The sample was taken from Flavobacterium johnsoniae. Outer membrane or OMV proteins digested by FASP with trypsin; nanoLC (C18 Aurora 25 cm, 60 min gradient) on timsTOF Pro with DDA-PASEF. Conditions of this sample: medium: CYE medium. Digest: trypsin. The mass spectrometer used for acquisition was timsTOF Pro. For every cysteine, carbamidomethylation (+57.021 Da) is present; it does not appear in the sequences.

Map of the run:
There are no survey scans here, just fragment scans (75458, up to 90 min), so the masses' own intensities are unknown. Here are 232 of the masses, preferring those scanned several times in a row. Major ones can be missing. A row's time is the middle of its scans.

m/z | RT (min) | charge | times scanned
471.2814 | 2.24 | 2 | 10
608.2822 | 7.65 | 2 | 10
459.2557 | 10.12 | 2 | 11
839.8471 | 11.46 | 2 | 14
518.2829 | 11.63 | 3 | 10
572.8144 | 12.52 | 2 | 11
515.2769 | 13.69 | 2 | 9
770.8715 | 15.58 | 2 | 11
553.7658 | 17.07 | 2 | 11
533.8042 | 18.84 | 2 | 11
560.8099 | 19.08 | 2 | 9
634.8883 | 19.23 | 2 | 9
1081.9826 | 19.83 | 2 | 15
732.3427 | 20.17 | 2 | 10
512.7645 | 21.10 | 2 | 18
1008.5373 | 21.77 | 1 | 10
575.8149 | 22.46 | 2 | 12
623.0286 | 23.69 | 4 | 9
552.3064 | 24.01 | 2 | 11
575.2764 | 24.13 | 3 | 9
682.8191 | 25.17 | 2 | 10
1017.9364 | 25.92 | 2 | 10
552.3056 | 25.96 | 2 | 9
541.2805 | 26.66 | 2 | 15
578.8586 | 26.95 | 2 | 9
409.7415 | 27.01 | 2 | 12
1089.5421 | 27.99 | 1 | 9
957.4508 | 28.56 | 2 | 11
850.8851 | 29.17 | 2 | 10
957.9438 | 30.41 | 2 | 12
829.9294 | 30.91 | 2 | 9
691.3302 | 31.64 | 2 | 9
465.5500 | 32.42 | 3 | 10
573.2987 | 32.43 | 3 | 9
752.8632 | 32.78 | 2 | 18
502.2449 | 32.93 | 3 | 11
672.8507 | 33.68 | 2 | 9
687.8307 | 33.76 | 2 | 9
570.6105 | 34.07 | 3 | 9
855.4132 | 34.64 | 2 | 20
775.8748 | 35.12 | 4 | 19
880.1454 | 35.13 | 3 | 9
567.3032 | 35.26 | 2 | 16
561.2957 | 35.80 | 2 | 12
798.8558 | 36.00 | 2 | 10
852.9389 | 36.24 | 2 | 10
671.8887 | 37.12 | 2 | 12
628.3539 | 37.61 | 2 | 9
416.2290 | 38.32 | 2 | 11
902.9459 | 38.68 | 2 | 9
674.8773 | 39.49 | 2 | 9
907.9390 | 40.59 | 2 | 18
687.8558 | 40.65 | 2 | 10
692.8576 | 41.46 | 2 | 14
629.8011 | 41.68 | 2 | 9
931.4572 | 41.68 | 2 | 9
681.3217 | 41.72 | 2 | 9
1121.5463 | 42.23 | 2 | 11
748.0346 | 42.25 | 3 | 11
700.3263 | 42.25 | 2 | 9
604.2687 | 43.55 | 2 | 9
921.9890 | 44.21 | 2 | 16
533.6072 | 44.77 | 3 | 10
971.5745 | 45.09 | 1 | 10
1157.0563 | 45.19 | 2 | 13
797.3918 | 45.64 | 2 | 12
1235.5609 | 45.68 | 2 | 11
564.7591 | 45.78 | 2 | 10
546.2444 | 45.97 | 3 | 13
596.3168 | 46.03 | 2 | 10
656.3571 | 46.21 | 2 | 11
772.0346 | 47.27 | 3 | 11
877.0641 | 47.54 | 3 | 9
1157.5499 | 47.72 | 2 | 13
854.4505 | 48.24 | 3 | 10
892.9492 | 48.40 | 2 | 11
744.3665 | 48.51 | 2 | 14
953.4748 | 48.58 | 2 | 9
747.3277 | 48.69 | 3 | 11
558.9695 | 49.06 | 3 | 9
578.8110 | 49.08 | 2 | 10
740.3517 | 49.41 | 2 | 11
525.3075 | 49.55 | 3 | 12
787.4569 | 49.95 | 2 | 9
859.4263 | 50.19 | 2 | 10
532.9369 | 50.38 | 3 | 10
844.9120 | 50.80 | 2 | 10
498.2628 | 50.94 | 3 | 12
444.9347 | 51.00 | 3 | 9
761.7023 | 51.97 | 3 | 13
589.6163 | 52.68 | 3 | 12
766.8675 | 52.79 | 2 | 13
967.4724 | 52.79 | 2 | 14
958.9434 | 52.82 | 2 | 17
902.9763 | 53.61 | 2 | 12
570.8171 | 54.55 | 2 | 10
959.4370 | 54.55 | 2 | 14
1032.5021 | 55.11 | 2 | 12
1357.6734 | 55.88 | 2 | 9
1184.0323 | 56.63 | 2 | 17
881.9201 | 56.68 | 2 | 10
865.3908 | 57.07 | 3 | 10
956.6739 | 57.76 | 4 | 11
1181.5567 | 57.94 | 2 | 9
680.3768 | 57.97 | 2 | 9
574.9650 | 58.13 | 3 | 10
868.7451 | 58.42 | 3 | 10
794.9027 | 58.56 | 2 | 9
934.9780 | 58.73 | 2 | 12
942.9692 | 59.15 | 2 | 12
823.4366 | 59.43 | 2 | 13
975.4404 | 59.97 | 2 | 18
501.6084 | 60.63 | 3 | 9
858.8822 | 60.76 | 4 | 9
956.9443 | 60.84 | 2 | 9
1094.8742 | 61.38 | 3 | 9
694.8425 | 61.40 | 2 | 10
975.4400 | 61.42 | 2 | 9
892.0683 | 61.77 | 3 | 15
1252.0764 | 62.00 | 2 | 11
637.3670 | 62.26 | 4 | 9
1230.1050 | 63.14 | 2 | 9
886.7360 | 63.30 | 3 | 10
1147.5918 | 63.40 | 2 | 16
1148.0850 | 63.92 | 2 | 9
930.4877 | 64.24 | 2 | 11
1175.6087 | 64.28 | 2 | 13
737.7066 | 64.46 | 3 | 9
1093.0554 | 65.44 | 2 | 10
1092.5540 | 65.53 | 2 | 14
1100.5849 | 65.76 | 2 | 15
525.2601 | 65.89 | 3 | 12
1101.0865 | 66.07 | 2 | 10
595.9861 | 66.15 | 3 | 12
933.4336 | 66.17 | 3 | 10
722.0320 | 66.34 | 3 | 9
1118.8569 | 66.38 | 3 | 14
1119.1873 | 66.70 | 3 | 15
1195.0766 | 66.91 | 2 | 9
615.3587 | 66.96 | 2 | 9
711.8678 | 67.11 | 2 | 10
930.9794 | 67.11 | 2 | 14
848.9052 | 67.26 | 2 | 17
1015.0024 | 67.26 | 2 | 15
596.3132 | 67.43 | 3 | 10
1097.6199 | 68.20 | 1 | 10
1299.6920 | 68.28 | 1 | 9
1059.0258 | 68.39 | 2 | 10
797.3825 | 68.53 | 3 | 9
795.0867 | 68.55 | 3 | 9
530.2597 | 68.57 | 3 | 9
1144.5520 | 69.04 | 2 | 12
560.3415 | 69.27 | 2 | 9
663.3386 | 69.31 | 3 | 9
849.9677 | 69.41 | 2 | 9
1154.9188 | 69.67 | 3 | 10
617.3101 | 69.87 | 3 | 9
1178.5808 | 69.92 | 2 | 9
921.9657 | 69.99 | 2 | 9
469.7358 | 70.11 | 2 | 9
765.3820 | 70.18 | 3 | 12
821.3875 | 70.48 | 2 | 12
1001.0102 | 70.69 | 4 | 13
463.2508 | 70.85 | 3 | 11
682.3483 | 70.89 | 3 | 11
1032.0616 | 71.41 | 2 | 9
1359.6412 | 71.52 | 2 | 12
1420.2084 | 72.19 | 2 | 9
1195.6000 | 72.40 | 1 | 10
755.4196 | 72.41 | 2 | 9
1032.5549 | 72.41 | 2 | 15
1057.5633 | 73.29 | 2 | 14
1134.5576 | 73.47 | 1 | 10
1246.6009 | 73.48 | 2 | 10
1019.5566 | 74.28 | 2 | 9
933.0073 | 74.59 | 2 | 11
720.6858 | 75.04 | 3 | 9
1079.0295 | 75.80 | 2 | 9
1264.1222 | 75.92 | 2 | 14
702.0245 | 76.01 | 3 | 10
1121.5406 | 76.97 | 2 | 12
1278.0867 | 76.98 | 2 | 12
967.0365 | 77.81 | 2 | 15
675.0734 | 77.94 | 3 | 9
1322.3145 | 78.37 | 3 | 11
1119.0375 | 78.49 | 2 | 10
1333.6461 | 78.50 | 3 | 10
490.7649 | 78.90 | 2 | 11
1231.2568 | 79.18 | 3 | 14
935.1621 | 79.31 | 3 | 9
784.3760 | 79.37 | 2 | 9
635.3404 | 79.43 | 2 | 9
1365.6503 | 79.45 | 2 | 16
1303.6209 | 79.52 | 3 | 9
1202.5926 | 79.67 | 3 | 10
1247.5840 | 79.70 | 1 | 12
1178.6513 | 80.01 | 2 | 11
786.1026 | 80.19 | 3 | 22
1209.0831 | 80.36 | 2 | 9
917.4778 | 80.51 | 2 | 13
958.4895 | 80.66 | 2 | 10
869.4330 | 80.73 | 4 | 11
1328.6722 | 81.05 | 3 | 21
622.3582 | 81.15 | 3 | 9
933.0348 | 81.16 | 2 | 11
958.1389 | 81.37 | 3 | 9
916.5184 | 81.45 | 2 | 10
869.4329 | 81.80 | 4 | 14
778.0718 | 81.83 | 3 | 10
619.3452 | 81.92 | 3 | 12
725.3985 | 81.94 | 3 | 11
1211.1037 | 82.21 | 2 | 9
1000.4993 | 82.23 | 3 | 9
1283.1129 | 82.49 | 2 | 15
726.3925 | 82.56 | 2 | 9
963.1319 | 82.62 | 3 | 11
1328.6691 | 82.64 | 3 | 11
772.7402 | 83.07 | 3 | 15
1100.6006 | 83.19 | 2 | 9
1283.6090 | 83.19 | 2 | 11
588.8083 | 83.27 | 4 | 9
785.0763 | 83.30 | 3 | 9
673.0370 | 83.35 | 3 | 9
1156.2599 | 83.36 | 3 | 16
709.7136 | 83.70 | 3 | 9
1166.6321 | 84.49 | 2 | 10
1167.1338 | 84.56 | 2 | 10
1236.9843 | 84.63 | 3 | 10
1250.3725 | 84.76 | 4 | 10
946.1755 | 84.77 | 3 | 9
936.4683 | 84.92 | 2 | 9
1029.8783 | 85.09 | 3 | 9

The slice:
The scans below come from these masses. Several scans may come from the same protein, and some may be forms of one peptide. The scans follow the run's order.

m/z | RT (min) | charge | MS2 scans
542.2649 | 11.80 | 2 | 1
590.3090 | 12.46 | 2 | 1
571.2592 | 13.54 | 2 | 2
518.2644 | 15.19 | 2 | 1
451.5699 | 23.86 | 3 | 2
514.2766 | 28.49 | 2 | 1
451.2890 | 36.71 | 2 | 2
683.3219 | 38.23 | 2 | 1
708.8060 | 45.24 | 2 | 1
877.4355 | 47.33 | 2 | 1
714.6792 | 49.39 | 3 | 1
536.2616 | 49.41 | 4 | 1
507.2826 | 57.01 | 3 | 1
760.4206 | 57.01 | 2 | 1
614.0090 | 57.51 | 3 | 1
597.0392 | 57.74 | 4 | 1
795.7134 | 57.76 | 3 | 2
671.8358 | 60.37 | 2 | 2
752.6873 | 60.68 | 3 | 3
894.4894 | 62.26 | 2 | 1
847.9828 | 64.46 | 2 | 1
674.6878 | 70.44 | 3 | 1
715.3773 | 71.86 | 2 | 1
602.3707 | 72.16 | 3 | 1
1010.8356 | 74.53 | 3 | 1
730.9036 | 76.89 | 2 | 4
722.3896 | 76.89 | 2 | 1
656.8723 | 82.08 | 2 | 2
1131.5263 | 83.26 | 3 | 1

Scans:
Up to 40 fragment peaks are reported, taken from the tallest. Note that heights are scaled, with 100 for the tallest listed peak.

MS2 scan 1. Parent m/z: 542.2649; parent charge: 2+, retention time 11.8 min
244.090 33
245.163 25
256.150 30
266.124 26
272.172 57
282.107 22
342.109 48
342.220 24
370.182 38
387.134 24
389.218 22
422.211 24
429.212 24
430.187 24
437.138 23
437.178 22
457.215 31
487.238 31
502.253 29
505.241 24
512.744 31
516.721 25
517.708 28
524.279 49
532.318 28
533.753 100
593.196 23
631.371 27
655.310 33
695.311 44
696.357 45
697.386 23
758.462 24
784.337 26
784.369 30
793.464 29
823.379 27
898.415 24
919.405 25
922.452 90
Marked peaks: y3 (389.218), y5 (655.310), y6 (784.369), b3 (429.212), b5 (695.311), b6 (823.379), b7-H2O (919.405), a2 (272.172), parent-NH3^2 (533.753)
Shortlist:
1. WLEEHQNK (95%)
From: DUF4393 domain-containing protein (Fjoh_4287, A5FBW8)

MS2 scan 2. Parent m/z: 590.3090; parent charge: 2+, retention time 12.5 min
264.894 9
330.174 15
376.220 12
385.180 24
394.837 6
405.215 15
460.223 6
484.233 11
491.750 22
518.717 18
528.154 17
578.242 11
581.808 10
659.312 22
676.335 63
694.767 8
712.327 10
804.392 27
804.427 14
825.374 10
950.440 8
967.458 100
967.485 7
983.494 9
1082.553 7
Marked peaks: y6 (676.335), y7 (804.392), y8 (967.458), y8^2 (484.233), b3 (376.220), y3-NH3 (330.174), y6-NH3 (659.312), y8-NH3 (950.440), internal IYQ (405.215)
Shortlist:
1. VIYQNQSATR (90%)
From: DUF4393 domain-containing protein (Fjoh_4287, A5FBW8)

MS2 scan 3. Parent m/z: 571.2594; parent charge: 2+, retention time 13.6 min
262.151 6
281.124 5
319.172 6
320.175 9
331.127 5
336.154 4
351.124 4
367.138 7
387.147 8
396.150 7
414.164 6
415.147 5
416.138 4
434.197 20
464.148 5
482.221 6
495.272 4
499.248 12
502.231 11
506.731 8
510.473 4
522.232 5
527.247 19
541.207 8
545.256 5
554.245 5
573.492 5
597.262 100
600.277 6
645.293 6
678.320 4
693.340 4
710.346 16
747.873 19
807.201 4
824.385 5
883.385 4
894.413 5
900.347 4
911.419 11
Marked peaks: y2 (262.151), y3 (319.172), y4 (434.197), y5 (597.262), y6 (710.346), y7 (824.385), y8 (911.419), b5 (545.256), b4-H2O (414.164), b4-NH3 (415.147), b5-H2O (527.247)
Shortlist:
1. ETSNIYDGSR (99%)
From: Urocanate hydratase (hutU, A5FIN3)

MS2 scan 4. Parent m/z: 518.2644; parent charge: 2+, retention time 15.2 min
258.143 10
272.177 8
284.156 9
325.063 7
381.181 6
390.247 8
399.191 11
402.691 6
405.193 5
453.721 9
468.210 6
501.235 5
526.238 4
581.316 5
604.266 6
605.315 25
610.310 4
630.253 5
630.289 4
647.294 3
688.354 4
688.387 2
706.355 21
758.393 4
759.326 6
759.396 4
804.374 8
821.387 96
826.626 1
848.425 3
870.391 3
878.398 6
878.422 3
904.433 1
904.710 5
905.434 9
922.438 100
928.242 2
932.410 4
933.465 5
Marked peaks: y3 (405.193), y5 (605.315), y6 (706.355), y7 (821.387), y8 (922.438), y2-H2O (258.143), y6-H2O (688.354), y7-NH3 (804.374), y7-NH3^2 (402.691), y8-H2O (904.433)
Shortlist:
1. ITDTSIEEK (99%)
From: DUF4393 domain-containing protein (Fjoh_4287, A5FBW8)

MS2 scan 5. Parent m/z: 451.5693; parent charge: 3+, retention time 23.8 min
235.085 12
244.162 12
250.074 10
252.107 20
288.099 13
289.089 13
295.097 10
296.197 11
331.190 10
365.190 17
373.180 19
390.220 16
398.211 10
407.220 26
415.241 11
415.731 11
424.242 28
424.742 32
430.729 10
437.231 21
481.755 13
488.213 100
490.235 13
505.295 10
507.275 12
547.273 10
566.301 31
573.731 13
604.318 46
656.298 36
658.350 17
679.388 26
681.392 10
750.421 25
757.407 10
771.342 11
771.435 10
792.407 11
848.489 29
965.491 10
Marked peaks: y2 (244.162), y5 (566.301), y6 (679.388), y7 (750.421), y8^2 (424.242), y9^2 (481.755), y8-NH3^2 (415.731), b3-H2O (373.180), b4-H2O (488.213), b6-H2O (656.298), internal NH (252.107), internal INH (365.190), internal PAINHA (604.318)
Shortlist:
1. QVYDPAINHAPK (99%)
From: Urocanate hydratase (hutU, A5FIN3)

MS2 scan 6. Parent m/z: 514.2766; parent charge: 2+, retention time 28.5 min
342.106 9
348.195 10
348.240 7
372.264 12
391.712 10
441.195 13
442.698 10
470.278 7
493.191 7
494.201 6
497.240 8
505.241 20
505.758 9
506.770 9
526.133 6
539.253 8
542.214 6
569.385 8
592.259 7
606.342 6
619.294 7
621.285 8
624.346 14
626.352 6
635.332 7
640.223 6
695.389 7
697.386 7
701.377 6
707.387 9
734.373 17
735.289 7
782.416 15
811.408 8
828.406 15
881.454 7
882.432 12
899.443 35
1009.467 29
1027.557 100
Marked peaks: y6 (828.406), y7 (899.443), b5 (621.285), b6 (734.373), b7 (881.454), y7-NH3 (882.432), b4-NH3 (441.195), parent-NH3^2 (505.758), internal AEEY (493.191)
Shortlist:
1. KAEEYLFK (98%)
From: histidine kinase (SAMN05444388_101500, A0A1M5GP24)

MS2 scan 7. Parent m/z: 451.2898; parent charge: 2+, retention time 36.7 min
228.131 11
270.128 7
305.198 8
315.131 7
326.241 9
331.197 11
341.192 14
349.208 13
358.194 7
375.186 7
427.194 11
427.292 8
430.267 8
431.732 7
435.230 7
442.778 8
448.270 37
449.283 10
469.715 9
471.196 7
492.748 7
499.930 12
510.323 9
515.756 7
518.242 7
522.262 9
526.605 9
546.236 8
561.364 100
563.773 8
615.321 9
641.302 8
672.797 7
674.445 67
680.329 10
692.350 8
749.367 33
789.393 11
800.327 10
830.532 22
Marked peaks: y5 (561.364), y6 (674.445), b2 (228.131), parent-NH3^2 (442.778), internal VITL (427.292)
Shortlist:
1. QVITLLSK (70%)
2. something else (30%)
From: YobI-like P-loop NTPase domain-containing protein (Fjoh_3146, A5FF60), if the peptide is right

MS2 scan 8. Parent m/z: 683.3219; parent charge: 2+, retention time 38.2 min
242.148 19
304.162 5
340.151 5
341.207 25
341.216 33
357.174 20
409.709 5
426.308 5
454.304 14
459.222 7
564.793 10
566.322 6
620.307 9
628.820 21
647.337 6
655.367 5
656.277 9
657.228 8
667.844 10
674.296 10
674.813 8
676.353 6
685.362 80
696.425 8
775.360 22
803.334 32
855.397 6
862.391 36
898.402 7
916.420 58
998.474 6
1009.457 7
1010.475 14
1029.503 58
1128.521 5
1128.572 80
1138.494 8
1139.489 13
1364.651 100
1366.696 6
Marked peaks: y2 (304.162), y6 (775.360), y7 (862.391), y8 (1009.457), y9 (1138.494), b3 (357.174), b3-NH3 (340.151), parent-NH3^2 (674.813)
Shortlist:
1. LNEFSEDINER (90%)
From: DUF4393 domain-containing protein (Fjoh_4287, A5FBW8)

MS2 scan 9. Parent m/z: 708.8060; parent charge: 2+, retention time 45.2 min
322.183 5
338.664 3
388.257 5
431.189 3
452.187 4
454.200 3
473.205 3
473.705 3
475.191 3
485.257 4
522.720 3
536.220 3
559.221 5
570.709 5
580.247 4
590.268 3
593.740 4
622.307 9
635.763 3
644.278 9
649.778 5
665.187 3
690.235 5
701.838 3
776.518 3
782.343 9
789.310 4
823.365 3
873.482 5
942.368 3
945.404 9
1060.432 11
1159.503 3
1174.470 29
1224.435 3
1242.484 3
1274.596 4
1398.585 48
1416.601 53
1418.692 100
Marked peaks: y2 (322.183), y3 (485.257), y4 (622.307), y5 (782.343), y6 (945.404), y6^2 (473.205), y7 (1060.432), y8 (1174.470), y9^2 (644.278), b9 (1242.484), y9-NH3^2 (635.763), b4-H2O (454.200), parent (1416.601), y6^2 13C (473.705)
Shortlist:
1. ELNDYCHYFR (99%)
From: histidine kinase (SAMN05444388_101500, A0A1M5GP24)

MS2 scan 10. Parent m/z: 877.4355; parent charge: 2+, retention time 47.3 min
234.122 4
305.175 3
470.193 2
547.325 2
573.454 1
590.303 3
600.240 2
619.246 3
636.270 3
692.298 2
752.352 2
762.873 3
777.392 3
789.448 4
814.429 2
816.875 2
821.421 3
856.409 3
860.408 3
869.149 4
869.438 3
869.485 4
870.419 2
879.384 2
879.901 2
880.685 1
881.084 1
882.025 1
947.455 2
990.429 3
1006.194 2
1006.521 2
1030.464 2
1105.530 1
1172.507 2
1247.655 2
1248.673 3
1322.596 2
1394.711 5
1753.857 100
Marked peaks: y5 (547.325), y7 (789.448), y11 (1247.655), y12 (1394.711), b6 (636.270), b6-NH3 (619.246)
Shortlist:
1. NSGTFEIESELNKGTK (90%)
From: histidine kinase (SAMN05444388_101500, A0A1M5GP24)

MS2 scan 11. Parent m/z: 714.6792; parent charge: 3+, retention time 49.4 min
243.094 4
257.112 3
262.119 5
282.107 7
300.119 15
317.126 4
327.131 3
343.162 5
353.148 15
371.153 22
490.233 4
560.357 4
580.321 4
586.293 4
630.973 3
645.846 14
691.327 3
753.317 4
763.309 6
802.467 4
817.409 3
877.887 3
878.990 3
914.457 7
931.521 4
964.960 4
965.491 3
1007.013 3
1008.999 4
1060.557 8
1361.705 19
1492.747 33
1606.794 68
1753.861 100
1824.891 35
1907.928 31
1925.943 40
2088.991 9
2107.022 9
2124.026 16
Marked peaks: y7 (802.467), y8 (931.521), y9 (1060.557), y10^2 (580.321), y11^2 (645.846), y12 (1361.705), y13 (1492.747), y14 (1606.794), y15 (1753.861), y16 (1824.891), y17 (1925.943), y17-H2O (1907.928), b3-H2O (300.119), b4-H2O (371.153), b7-H2O (763.309), internal FN (262.119), internal NMA (317.126)
Shortlist:
1. ESTAFNMAMVEENKGDLKK (99%)
From: histidine kinase (SAMN05444388_101500, A0A1M5GP24)

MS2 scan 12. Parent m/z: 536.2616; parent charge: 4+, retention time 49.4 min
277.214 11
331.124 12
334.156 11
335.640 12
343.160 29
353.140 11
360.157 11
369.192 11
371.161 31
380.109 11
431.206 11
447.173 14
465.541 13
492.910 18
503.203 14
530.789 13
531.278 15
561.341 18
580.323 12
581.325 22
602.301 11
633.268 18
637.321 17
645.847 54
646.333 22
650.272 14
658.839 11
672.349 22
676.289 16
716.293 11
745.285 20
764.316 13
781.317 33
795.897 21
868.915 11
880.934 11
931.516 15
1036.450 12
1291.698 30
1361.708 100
The same neutral mass as scan 11, at another charge and at about the same time. Shared peaks include scan 11's y8, y10^2, y11^2 and y12.
Marked peaks: y8 (931.516), y9^2 (530.789), y10^2 (580.323), y11^2 (645.847), y12 (1361.708), b6 (650.272), b7 (781.317), y11-NH3^2 (637.321), y12-H2O^2 (672.349), y15-NH3^2 (868.915), b4-H2O (371.161), internal MVE (360.157)
Shortlist:
1. ESTAFNMAMVEENKGDLKK (90%)
From: histidine kinase (SAMN05444388_101500, A0A1M5GP24)

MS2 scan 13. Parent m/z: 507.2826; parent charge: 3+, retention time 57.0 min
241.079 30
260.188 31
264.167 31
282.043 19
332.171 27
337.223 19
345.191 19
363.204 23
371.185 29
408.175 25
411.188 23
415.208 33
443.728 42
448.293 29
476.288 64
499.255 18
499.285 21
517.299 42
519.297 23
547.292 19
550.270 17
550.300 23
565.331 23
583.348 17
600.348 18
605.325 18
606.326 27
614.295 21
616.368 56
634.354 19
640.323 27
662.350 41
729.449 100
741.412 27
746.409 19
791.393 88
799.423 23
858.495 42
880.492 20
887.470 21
Marked peaks: y4 (517.299), y5 (616.368), y6 (729.449), y7 (858.495), b3 (363.204), b4 (476.288), b5 (605.325), b6 (662.350), b7 (791.393), y4-H2O (499.285), y11-NH3^2 (606.326), b3-H2O (345.191), a2 (264.167), a4 (448.293), a6 (634.354)
Shortlist:
1. KYALEGELVEQIK (99%)
From: Glyceraldehyde-3-phosphate dehydrogenase (SAMN05444388_102659, A0A1M5JR67)

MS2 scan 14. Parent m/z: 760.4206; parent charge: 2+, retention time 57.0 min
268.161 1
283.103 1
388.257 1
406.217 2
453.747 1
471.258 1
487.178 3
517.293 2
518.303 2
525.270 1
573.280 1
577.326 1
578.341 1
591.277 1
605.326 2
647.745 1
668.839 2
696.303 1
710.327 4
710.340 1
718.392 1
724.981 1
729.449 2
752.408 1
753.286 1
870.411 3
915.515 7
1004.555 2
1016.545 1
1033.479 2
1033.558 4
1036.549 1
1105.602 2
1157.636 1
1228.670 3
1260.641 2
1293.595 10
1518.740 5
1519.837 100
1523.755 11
The same neutral mass as scan 13, at another charge and at about the same time. Recurring here: that scan's b5, y4 and y6.
Marked peaks: y3 (388.257), y4 (517.293), y6 (729.449), y8 (915.515), y10 (1157.636), y11 (1228.670), b5 (605.326), b11 (1260.641), parent (1519.837)
Shortlist:
1. KYALEGELVEQIK (90%)
From: Glyceraldehyde-3-phosphate dehydrogenase (SAMN05444388_102659, A0A1M5JR67)

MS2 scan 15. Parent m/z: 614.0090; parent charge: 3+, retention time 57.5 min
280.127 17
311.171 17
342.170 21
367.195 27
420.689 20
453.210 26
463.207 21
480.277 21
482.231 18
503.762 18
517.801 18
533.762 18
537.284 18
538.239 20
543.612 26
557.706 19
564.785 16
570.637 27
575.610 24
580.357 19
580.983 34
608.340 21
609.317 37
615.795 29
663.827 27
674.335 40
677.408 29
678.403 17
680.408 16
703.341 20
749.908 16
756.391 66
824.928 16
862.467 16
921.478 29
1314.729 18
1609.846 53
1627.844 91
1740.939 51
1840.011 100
Marked peaks: y5 (677.408), y12^2 (749.908), y13 (1627.844), y14 (1740.939), y14^3 (580.983), b8 (921.478), y13-H2O (1609.846), parent (1840.011)
Shortlist:
1. VIETHLNNELFNLKR (90%)
From: RteC protein (SAMN05444388_12515, A0A1M5W8J9)

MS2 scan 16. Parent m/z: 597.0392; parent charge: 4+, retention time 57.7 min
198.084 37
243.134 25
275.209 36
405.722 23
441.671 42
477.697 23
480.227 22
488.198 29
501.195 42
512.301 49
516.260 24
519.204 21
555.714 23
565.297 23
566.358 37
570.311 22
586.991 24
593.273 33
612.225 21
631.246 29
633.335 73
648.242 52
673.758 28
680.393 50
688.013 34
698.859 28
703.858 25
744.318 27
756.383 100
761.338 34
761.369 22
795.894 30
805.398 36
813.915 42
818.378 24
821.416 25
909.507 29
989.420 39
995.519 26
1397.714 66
Marked peaks: y2 (275.209), y4 (566.358), y6^2 (405.722), y7 (909.507), y10^2 (633.335), y11^2 (698.859), b5 (519.204), b6 (648.242), b7 (761.338), b9 (989.420), b5-H2O (501.195), b7-NH3 (744.318)
Shortlist:
1. TSQN(+0.98)SELNNMQDLVEDYKKK (45%)
2. TSQ(+0.98)NSELNNMQDLVEDYKKK (35%)
3. something else (20%)
From: Keratin, type II cytoskeletal 2 epidermal (KRT2, P35908, Homo sapiens) (or a close relative), a common contaminant, if the peptide is right

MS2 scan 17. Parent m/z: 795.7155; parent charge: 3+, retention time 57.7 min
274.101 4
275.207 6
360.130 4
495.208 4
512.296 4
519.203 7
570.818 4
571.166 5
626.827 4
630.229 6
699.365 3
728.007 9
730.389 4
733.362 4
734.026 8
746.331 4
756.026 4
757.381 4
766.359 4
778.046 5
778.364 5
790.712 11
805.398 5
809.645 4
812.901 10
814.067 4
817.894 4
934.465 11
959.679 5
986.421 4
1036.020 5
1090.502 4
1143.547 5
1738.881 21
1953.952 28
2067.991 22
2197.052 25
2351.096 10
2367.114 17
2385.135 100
Marked peaks: y2 (275.207), y13^2 (812.901), y16 (1953.952), y18 (2197.052), b5 (519.203), y18-NH3^2 (1090.502), b6-H2O (630.229), internal NNM (360.130)
Shortlist:
1. TSQN(+0.98)SELNNMQDLVEDYKKK (40%)
2. TSQ(+0.98)NSELNNMQDLVEDYKKK (30%)
3. something else (30%)
From: Keratin, type II cytoskeletal 2 epidermal (KRT2, P35908, Homo sapiens) (or a close relative), a common contaminant, if the peptide is right

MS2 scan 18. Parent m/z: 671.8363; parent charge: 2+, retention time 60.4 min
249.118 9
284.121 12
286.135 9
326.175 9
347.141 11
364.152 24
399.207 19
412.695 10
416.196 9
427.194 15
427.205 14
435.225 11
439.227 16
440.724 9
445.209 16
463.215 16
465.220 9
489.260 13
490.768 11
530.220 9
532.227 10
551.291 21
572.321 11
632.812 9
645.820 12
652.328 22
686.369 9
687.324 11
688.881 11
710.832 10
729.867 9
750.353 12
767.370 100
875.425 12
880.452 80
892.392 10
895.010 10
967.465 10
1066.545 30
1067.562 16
Marked peaks: y5 (551.291), y7 (767.370), y8 (880.452), y8^2 (440.724), y10 (1066.545), b3 (364.152), b4 (463.215), y7-NH3 (750.353), b4-H2O (445.209), a4 (435.225)
Shortlist:
1. EFSVIDTGGYVR (90%)
From: GTPase Der (der, A5FIR0)

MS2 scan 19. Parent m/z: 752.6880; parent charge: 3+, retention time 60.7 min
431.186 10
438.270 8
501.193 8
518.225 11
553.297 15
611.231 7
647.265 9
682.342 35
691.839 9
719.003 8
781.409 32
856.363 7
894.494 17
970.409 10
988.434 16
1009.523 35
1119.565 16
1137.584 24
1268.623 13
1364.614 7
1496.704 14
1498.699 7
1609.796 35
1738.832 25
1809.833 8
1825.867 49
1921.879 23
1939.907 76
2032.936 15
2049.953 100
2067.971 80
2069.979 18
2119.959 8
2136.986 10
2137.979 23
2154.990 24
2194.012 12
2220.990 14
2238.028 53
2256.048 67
Marked peaks: y3 (438.270), y4 (553.297), y5 (682.342), y6 (781.409), y7 (894.494), y8 (1009.523), y9 (1137.584), y10 (1268.623), y11^2 (691.839), y12 (1496.704), y13 (1609.796), y14 (1738.832), y15 (1825.867), y16 (1939.907), y17 (2067.971), y18 (2154.990), y18^3 (719.003), b4 (431.186), b5 (518.225), b6 (647.265), b9 (988.434), y9-H2O (1119.565), y16-H2O (1921.879), y17-H2O (2049.953), y18-H2O (2136.986), y18-NH3 (2137.979), b5-NH3 (501.193), parent (2256.048)
Shortlist:
1. TSQNSELNNMQDLVEDYKK (99%)
From: Keratin, type II cytoskeletal 2 epidermal (KRT2, P35908, Homo sapiens) (or a close relative), a common contaminant

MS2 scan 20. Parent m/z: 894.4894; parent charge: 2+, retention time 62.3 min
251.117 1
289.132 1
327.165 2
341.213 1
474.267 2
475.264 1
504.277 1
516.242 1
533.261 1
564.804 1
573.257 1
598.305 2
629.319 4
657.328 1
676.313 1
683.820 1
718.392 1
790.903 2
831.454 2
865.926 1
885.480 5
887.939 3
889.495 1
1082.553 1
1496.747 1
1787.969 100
Marked peaks: y6 (718.392), b5 (516.242), b6 (629.319), y2-H2O (289.132), parent-H2O^2 (885.480), parent (1787.969)
Shortlist:
1. KGNSEIIGTGLGLQLCK (60%)
2. something else (40%)
From: histidine kinase (SAMN05444388_101500, A0A1M5GP24), if the peptide is right

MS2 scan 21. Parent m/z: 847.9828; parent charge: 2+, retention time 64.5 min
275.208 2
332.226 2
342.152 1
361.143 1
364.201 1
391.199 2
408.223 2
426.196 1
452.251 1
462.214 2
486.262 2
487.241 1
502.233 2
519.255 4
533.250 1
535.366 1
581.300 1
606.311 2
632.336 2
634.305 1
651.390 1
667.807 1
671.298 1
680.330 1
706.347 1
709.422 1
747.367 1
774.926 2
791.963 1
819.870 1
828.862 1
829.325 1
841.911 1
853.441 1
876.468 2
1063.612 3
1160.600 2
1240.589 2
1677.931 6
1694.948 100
Marked peaks: y5 (519.255), y6 (632.336), b10 (1063.612), b15^2 (774.926), y5-NH3 (502.233)
Shortlist:
1. VIVPVFGHTIINSNGK (45%)
2. something else (55%)
From: DUF6915 domain-containing protein (SAMN05444388_108151, A0A1M5RHB5), if the peptide is right

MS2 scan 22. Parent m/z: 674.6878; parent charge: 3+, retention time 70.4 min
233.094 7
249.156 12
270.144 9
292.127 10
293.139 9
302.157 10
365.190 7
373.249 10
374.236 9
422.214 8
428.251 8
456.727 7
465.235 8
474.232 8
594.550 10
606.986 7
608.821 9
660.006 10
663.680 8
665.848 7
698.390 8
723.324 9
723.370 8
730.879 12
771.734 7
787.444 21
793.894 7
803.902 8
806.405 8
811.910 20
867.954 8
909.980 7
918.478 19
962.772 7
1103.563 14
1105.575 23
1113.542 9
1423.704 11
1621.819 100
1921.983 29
Marked peaks: y3 (374.236), y6 (787.444), y9 (1103.563), y10^2 (608.821), y11^2 (665.848), y13 (1621.819), y14^2 (867.954), y15^2 (918.478), b7 (806.405), y15-NH3^2 (909.980), b3-H2O (270.144), internal YQ (292.127), internal HLN (365.190), internal STIY (465.235)
Shortlist:
1. VSTIYQNIGVCYLHLNK (99%)
From: histidine kinase (SAMN05444388_101500, A0A1M5GP24)

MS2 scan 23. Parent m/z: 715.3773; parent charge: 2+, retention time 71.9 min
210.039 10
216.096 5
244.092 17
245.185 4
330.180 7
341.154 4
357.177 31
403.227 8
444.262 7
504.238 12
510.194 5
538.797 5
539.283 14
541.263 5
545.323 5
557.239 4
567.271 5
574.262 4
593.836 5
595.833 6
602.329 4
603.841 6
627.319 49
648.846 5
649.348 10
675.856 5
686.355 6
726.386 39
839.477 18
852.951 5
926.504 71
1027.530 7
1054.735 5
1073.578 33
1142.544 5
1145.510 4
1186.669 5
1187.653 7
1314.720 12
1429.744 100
Marked peaks: y3 (403.227), y5 (627.319), y6 (726.386), y7 (839.477), y8 (926.504), y9 (1073.578), y10 (1186.669), y10^2 (593.836), y11 (1314.720), b2 (244.092), b3 (357.177), b4 (504.238), b9 (1027.530), b10 (1142.544), y11-H2O^2 (648.846), y11-NH3^2 (649.348), b6-H2O (686.355), a2 (216.096), parent (1429.744)
Shortlist:
1. DQLFSIVSHDLR (99%)
From: histidine kinase (SAMN05444388_101500, A0A1M5GP24)

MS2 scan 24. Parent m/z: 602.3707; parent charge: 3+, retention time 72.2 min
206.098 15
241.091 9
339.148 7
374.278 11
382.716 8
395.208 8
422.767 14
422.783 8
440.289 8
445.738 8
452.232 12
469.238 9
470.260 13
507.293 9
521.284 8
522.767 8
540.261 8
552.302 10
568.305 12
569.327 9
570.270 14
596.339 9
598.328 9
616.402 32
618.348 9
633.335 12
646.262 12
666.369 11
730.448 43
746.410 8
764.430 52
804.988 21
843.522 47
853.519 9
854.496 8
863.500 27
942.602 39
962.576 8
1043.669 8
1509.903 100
Marked peaks: y3 (374.278), y5 (616.402), y6 (730.448), y7 (843.522), y8 (942.602), y14 (1509.903), y15^2 (804.988), y16^2 (853.519), b5 (507.293), b8 (764.430), b9 (863.500), b10 (962.576), b7-H2O (633.335), b8-H2O (746.410), internal VLNL (440.289), internal PNGSL (469.238), internal LNLE (470.260)
Shortlist:
1. VPVPNGSLVVLNLEVKK (99%)
From: Glyceraldehyde-3-phosphate dehydrogenase (SAMN05444388_102659, A0A1M5JR67)

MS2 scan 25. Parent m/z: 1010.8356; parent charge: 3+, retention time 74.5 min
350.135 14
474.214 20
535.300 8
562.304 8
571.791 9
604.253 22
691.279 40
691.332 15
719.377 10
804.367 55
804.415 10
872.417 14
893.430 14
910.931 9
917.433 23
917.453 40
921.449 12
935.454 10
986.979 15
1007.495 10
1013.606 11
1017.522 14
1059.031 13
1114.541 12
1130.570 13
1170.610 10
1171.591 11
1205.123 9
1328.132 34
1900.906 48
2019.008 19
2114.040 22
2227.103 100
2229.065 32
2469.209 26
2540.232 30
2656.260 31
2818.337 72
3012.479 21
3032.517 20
Marked peaks: y5 (604.253), y6 (691.279), y7 (804.367), y8 (917.453), y10 (1130.570), y22 (2469.209), y23 (2540.232), y24^2 (1328.132), y25 (2818.337), b6 (691.332), b7 (804.415), b17 (1900.906), b19 (2114.040), b20 (2227.103), b21^2 (1170.610), y16-H2O^2 (872.417), b22-H2O^2 (1205.123), b24-NH3 (2656.260), internal YDA (350.135)
Shortlist:
1. VLYDAEISQIHQSVTDTNVILSMDNS(-18.01)R (20%)
2. VLYDAEISQIHQSVTDTNVILSMD(-18.01)NSR (15%)
3. something else (65%)
From: Keratin, type II cytoskeletal 2 epidermal (KRT2, P35908, Homo sapiens) (or a close relative), a common contaminant, if the peptide is right

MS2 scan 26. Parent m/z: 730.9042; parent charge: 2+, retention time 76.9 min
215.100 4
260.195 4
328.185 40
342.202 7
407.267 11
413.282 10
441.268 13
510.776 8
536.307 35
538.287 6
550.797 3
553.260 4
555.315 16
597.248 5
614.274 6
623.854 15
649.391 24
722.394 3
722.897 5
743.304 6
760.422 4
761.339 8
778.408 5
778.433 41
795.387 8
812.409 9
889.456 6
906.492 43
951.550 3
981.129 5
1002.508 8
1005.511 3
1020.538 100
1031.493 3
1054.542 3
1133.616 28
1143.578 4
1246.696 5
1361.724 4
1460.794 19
Marked peaks: y2 (260.195), y3 (407.267), y4 (536.307), y5 (649.391), y6 (778.433), y7 (906.492), y8 (1020.538), y8^2 (510.776), y9 (1133.616), y10 (1246.696), y10^2 (623.854), y11 (1361.724), b2 (215.100), b3 (328.185), b4 (441.268), b5 (555.315), b7 (812.409), b9 (1054.542), y6-H2O (760.422), y7-NH3 (889.456), y8-H2O (1002.508), b5-NH3 (538.287), b7-NH3 (795.387), parent-NH3^2 (722.394), parent (1460.794), internal DLL (342.202), parent-NH3^2 13C (722.897)
Shortlist:
1. VDLLNQEIEFLK (99%)
From: Keratin, type II cytoskeletal 2 epidermal (KRT2, P35908, Homo sapiens) (or a close relative), a common contaminant

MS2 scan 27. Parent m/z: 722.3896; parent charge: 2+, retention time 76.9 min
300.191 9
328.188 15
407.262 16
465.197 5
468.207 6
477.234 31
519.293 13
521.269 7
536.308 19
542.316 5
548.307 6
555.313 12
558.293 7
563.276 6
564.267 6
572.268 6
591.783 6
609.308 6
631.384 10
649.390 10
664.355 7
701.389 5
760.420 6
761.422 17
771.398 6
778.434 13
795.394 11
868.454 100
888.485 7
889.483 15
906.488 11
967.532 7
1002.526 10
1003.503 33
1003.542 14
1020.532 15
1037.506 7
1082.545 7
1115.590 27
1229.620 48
Marked peaks: y3 (407.262), y4 (536.308), y5 (649.390), y6 (778.434), y7 (906.488), y8 (1003.503), b3 (328.188), b7 (795.394), b9 (1037.506), y5-H2O (631.384), y6-H2O (760.420), y6-NH3 (761.422), y7-H2O (888.485), y11-NH3^2 (664.355), b5-NH3 (521.269), a3 (300.191), internal LN(-17.03)QE (468.207)
Shortlist:
1. VDLLN(-17.03)QEIEFLK (45%)
2. something else (55%)
From: Keratin, type II cytoskeletal 2 epidermal (KRT2, P35908, Homo sapiens) (or a close relative), a common contaminant, if the peptide is right

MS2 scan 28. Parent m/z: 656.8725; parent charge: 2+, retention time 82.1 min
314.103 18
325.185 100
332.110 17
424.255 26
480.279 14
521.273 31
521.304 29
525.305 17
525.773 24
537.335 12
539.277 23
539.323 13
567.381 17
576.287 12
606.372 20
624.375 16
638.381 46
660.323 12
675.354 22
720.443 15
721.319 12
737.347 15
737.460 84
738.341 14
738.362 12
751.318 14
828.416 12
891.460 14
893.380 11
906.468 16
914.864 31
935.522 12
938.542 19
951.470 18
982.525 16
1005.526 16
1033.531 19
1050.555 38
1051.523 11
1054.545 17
Marked peaks: y5 (576.287), y6 (675.354), b5 (525.305), b6 (638.381), b7 (737.460), y9-NH3 (982.525), b7-NH3 (720.443), b10-H2O (1050.555), b10-NH3 (1051.523), internal LPN (325.185), internal DES (332.110), internal PNLV (424.255)
Shortlist:
1. VTLPNLVDESLL (90%)
From: Urocanate hydratase (hutU, A5FIN3)

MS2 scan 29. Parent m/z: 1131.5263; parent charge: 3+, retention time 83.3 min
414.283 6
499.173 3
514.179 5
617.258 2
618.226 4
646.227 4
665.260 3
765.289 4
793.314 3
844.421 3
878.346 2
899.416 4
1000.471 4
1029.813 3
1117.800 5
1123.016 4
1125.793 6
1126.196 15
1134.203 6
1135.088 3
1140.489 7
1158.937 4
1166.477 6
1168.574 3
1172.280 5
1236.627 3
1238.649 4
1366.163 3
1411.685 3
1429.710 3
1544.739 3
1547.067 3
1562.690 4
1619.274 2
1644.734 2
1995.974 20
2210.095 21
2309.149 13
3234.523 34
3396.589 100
Marked peaks: y17 (1995.974), y19 (2210.095), y20 (2309.149), y21^2 (1236.627), y27 (3234.523), b7 (793.314), y28-NH3^2 (1644.734), b10-NH3 (1166.477)
Shortlist:
1. SAFDDQEQYVLTSLGQNFVHYTMNELNTK (60%)
2. something else (40%)
From: DUF4393 domain-containing protein (Fjoh_4287, A5FBW8), if the peptide is right

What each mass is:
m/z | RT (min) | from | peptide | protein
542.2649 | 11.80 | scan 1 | WLEEHQNK | DUF4393 domain-containing protein (A5FBW8)
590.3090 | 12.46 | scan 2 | VIYQNQSATR | DUF4393 domain-containing protein (A5FBW8)
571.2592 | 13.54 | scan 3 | ETSNIYDGSR | hutU
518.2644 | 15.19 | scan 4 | ITDTSIEEK | DUF4393 domain-containing protein (A5FBW8)
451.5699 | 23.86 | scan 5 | QVYDPAINHAPK | hutU
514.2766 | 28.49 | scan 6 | KAEEYLFK | histidine kinase (A0A1M5GP24)
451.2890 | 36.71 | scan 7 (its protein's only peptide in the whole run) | QVITLLSK (uncertain) | YobI-like P-loop NTPase domain-containing protein (A5FF60), if the peptide is right (rests on one peptide)
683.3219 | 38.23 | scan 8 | LNEFSEDINER | DUF4393 domain-containing protein (A5FBW8)
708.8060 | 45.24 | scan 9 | ELNDYCHYFR | histidine kinase (A0A1M5GP24)
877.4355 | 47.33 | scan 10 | NSGTFEIESELNKGTK | histidine kinase (A0A1M5GP24)
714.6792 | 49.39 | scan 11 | ESTAFNMAMVEENKGDLKK | histidine kinase (A0A1M5GP24)
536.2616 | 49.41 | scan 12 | ESTAFNMAMVEENKGDLKK | histidine kinase (A0A1M5GP24)
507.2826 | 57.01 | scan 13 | KYALEGELVEQIK | Glyceraldehyde-3-phosphate dehydrogenase (A0A1M5JR67)
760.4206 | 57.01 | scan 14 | KYALEGELVEQIK | Glyceraldehyde-3-phosphate dehydrogenase (A0A1M5JR67)
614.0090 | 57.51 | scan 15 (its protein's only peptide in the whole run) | VIETHLNNELFNLKR | RteC protein (A0A1M5W8J9) (rests on one peptide)
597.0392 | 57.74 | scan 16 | TSQN(+0.98)SELNNMQDLVEDYKKK (only a guess) | KRT2 of Homo sapiens (or a close relative), a contaminant, if the peptide is right
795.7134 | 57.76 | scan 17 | TSQN(+0.98)SELNNMQDLVEDYKKK (only a guess) | KRT2 of Homo sapiens (or a close relative), a contaminant, if the peptide is right
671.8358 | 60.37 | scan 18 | EFSVIDTGGYVR | der
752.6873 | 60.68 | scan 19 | TSQNSELNNMQDLVEDYKK | KRT2 of Homo sapiens (or a close relative), a contaminant
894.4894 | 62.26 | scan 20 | KGNSEIIGTGLGLQLCK (uncertain) | histidine kinase (A0A1M5GP24), if the peptide is right
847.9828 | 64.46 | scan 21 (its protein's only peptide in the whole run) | VIVPVFGHTIINSNGK (only a guess) | DUF6915 domain-containing protein (A0A1M5RHB5), if the peptide is right (rests on one peptide)
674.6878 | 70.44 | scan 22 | VSTIYQNIGVCYLHLNK | histidine kinase (A0A1M5GP24)
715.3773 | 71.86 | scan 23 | DQLFSIVSHDLR | histidine kinase (A0A1M5GP24)
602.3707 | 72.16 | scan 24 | VPVPNGSLVVLNLEVKK | Glyceraldehyde-3-phosphate dehydrogenase (A0A1M5JR67)
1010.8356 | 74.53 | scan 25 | VLYDAEISQIHQSVTDTNVILSMDNS(-18.01)R (only a guess) | KRT2 of Homo sapiens (or a close relative), a contaminant, if the peptide is right
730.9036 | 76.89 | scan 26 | VDLLNQEIEFLK | KRT2 of Homo sapiens (or a close relative), a contaminant
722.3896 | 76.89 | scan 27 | VDLLN(-17.03)QEIEFLK (only a guess) | KRT2 of Homo sapiens (or a close relative), a contaminant, if the peptide is right
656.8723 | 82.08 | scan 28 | VTLPNLVDESLL | hutU
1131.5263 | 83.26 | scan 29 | SAFDDQEQYVLTSLGQNFVHYTMNELNTK (uncertain) | DUF4393 domain-containing protein (A5FBW8), if the peptide is right

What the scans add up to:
- Scans 1, 2, 4 and 8: 4 peptides of DUF4393 domain-containing protein (Fjoh_4287, A5FBW8). These scans cover residues 7-15, 71-78, 93-103 and 170-179 of its 272 residues. Scan 29 may belong here too.
- Scans 3, 5 and 28: 3 peptides of Urocanate hydratase (hutU, A5FIN3). These scans cover residues 19-30, 546-555 and 647-658 of its 658 residues.
- Scans 6, 9, 10, 11, 12, 22 and 23: 6 peptides of histidine kinase (SAMN05444388_101500, A0A1M5GP24). These scans cover residues 77-86, 153-169, 172-179, 234-252, 352-363 and 552-567 of its 576 residues. Scan 20 may belong here too.
- Scans 13, 14 and 24: 2 peptides of Glyceraldehyde-3-phosphate dehydrogenase (SAMN05444388_102659, A0A1M5JR67). These scans cover residues 374-390 and 403-415 of its 482 residues.
- Scans 19 and 26: 2 peptides of Keratin, type II cytoskeletal 2 epidermal (KRT2, P35908, Homo sapiens), a common contaminant. These scans cover residues 248-266 and 303-314 of its 639 residues. Scans 16, 17, 25 and 27 may belong here too.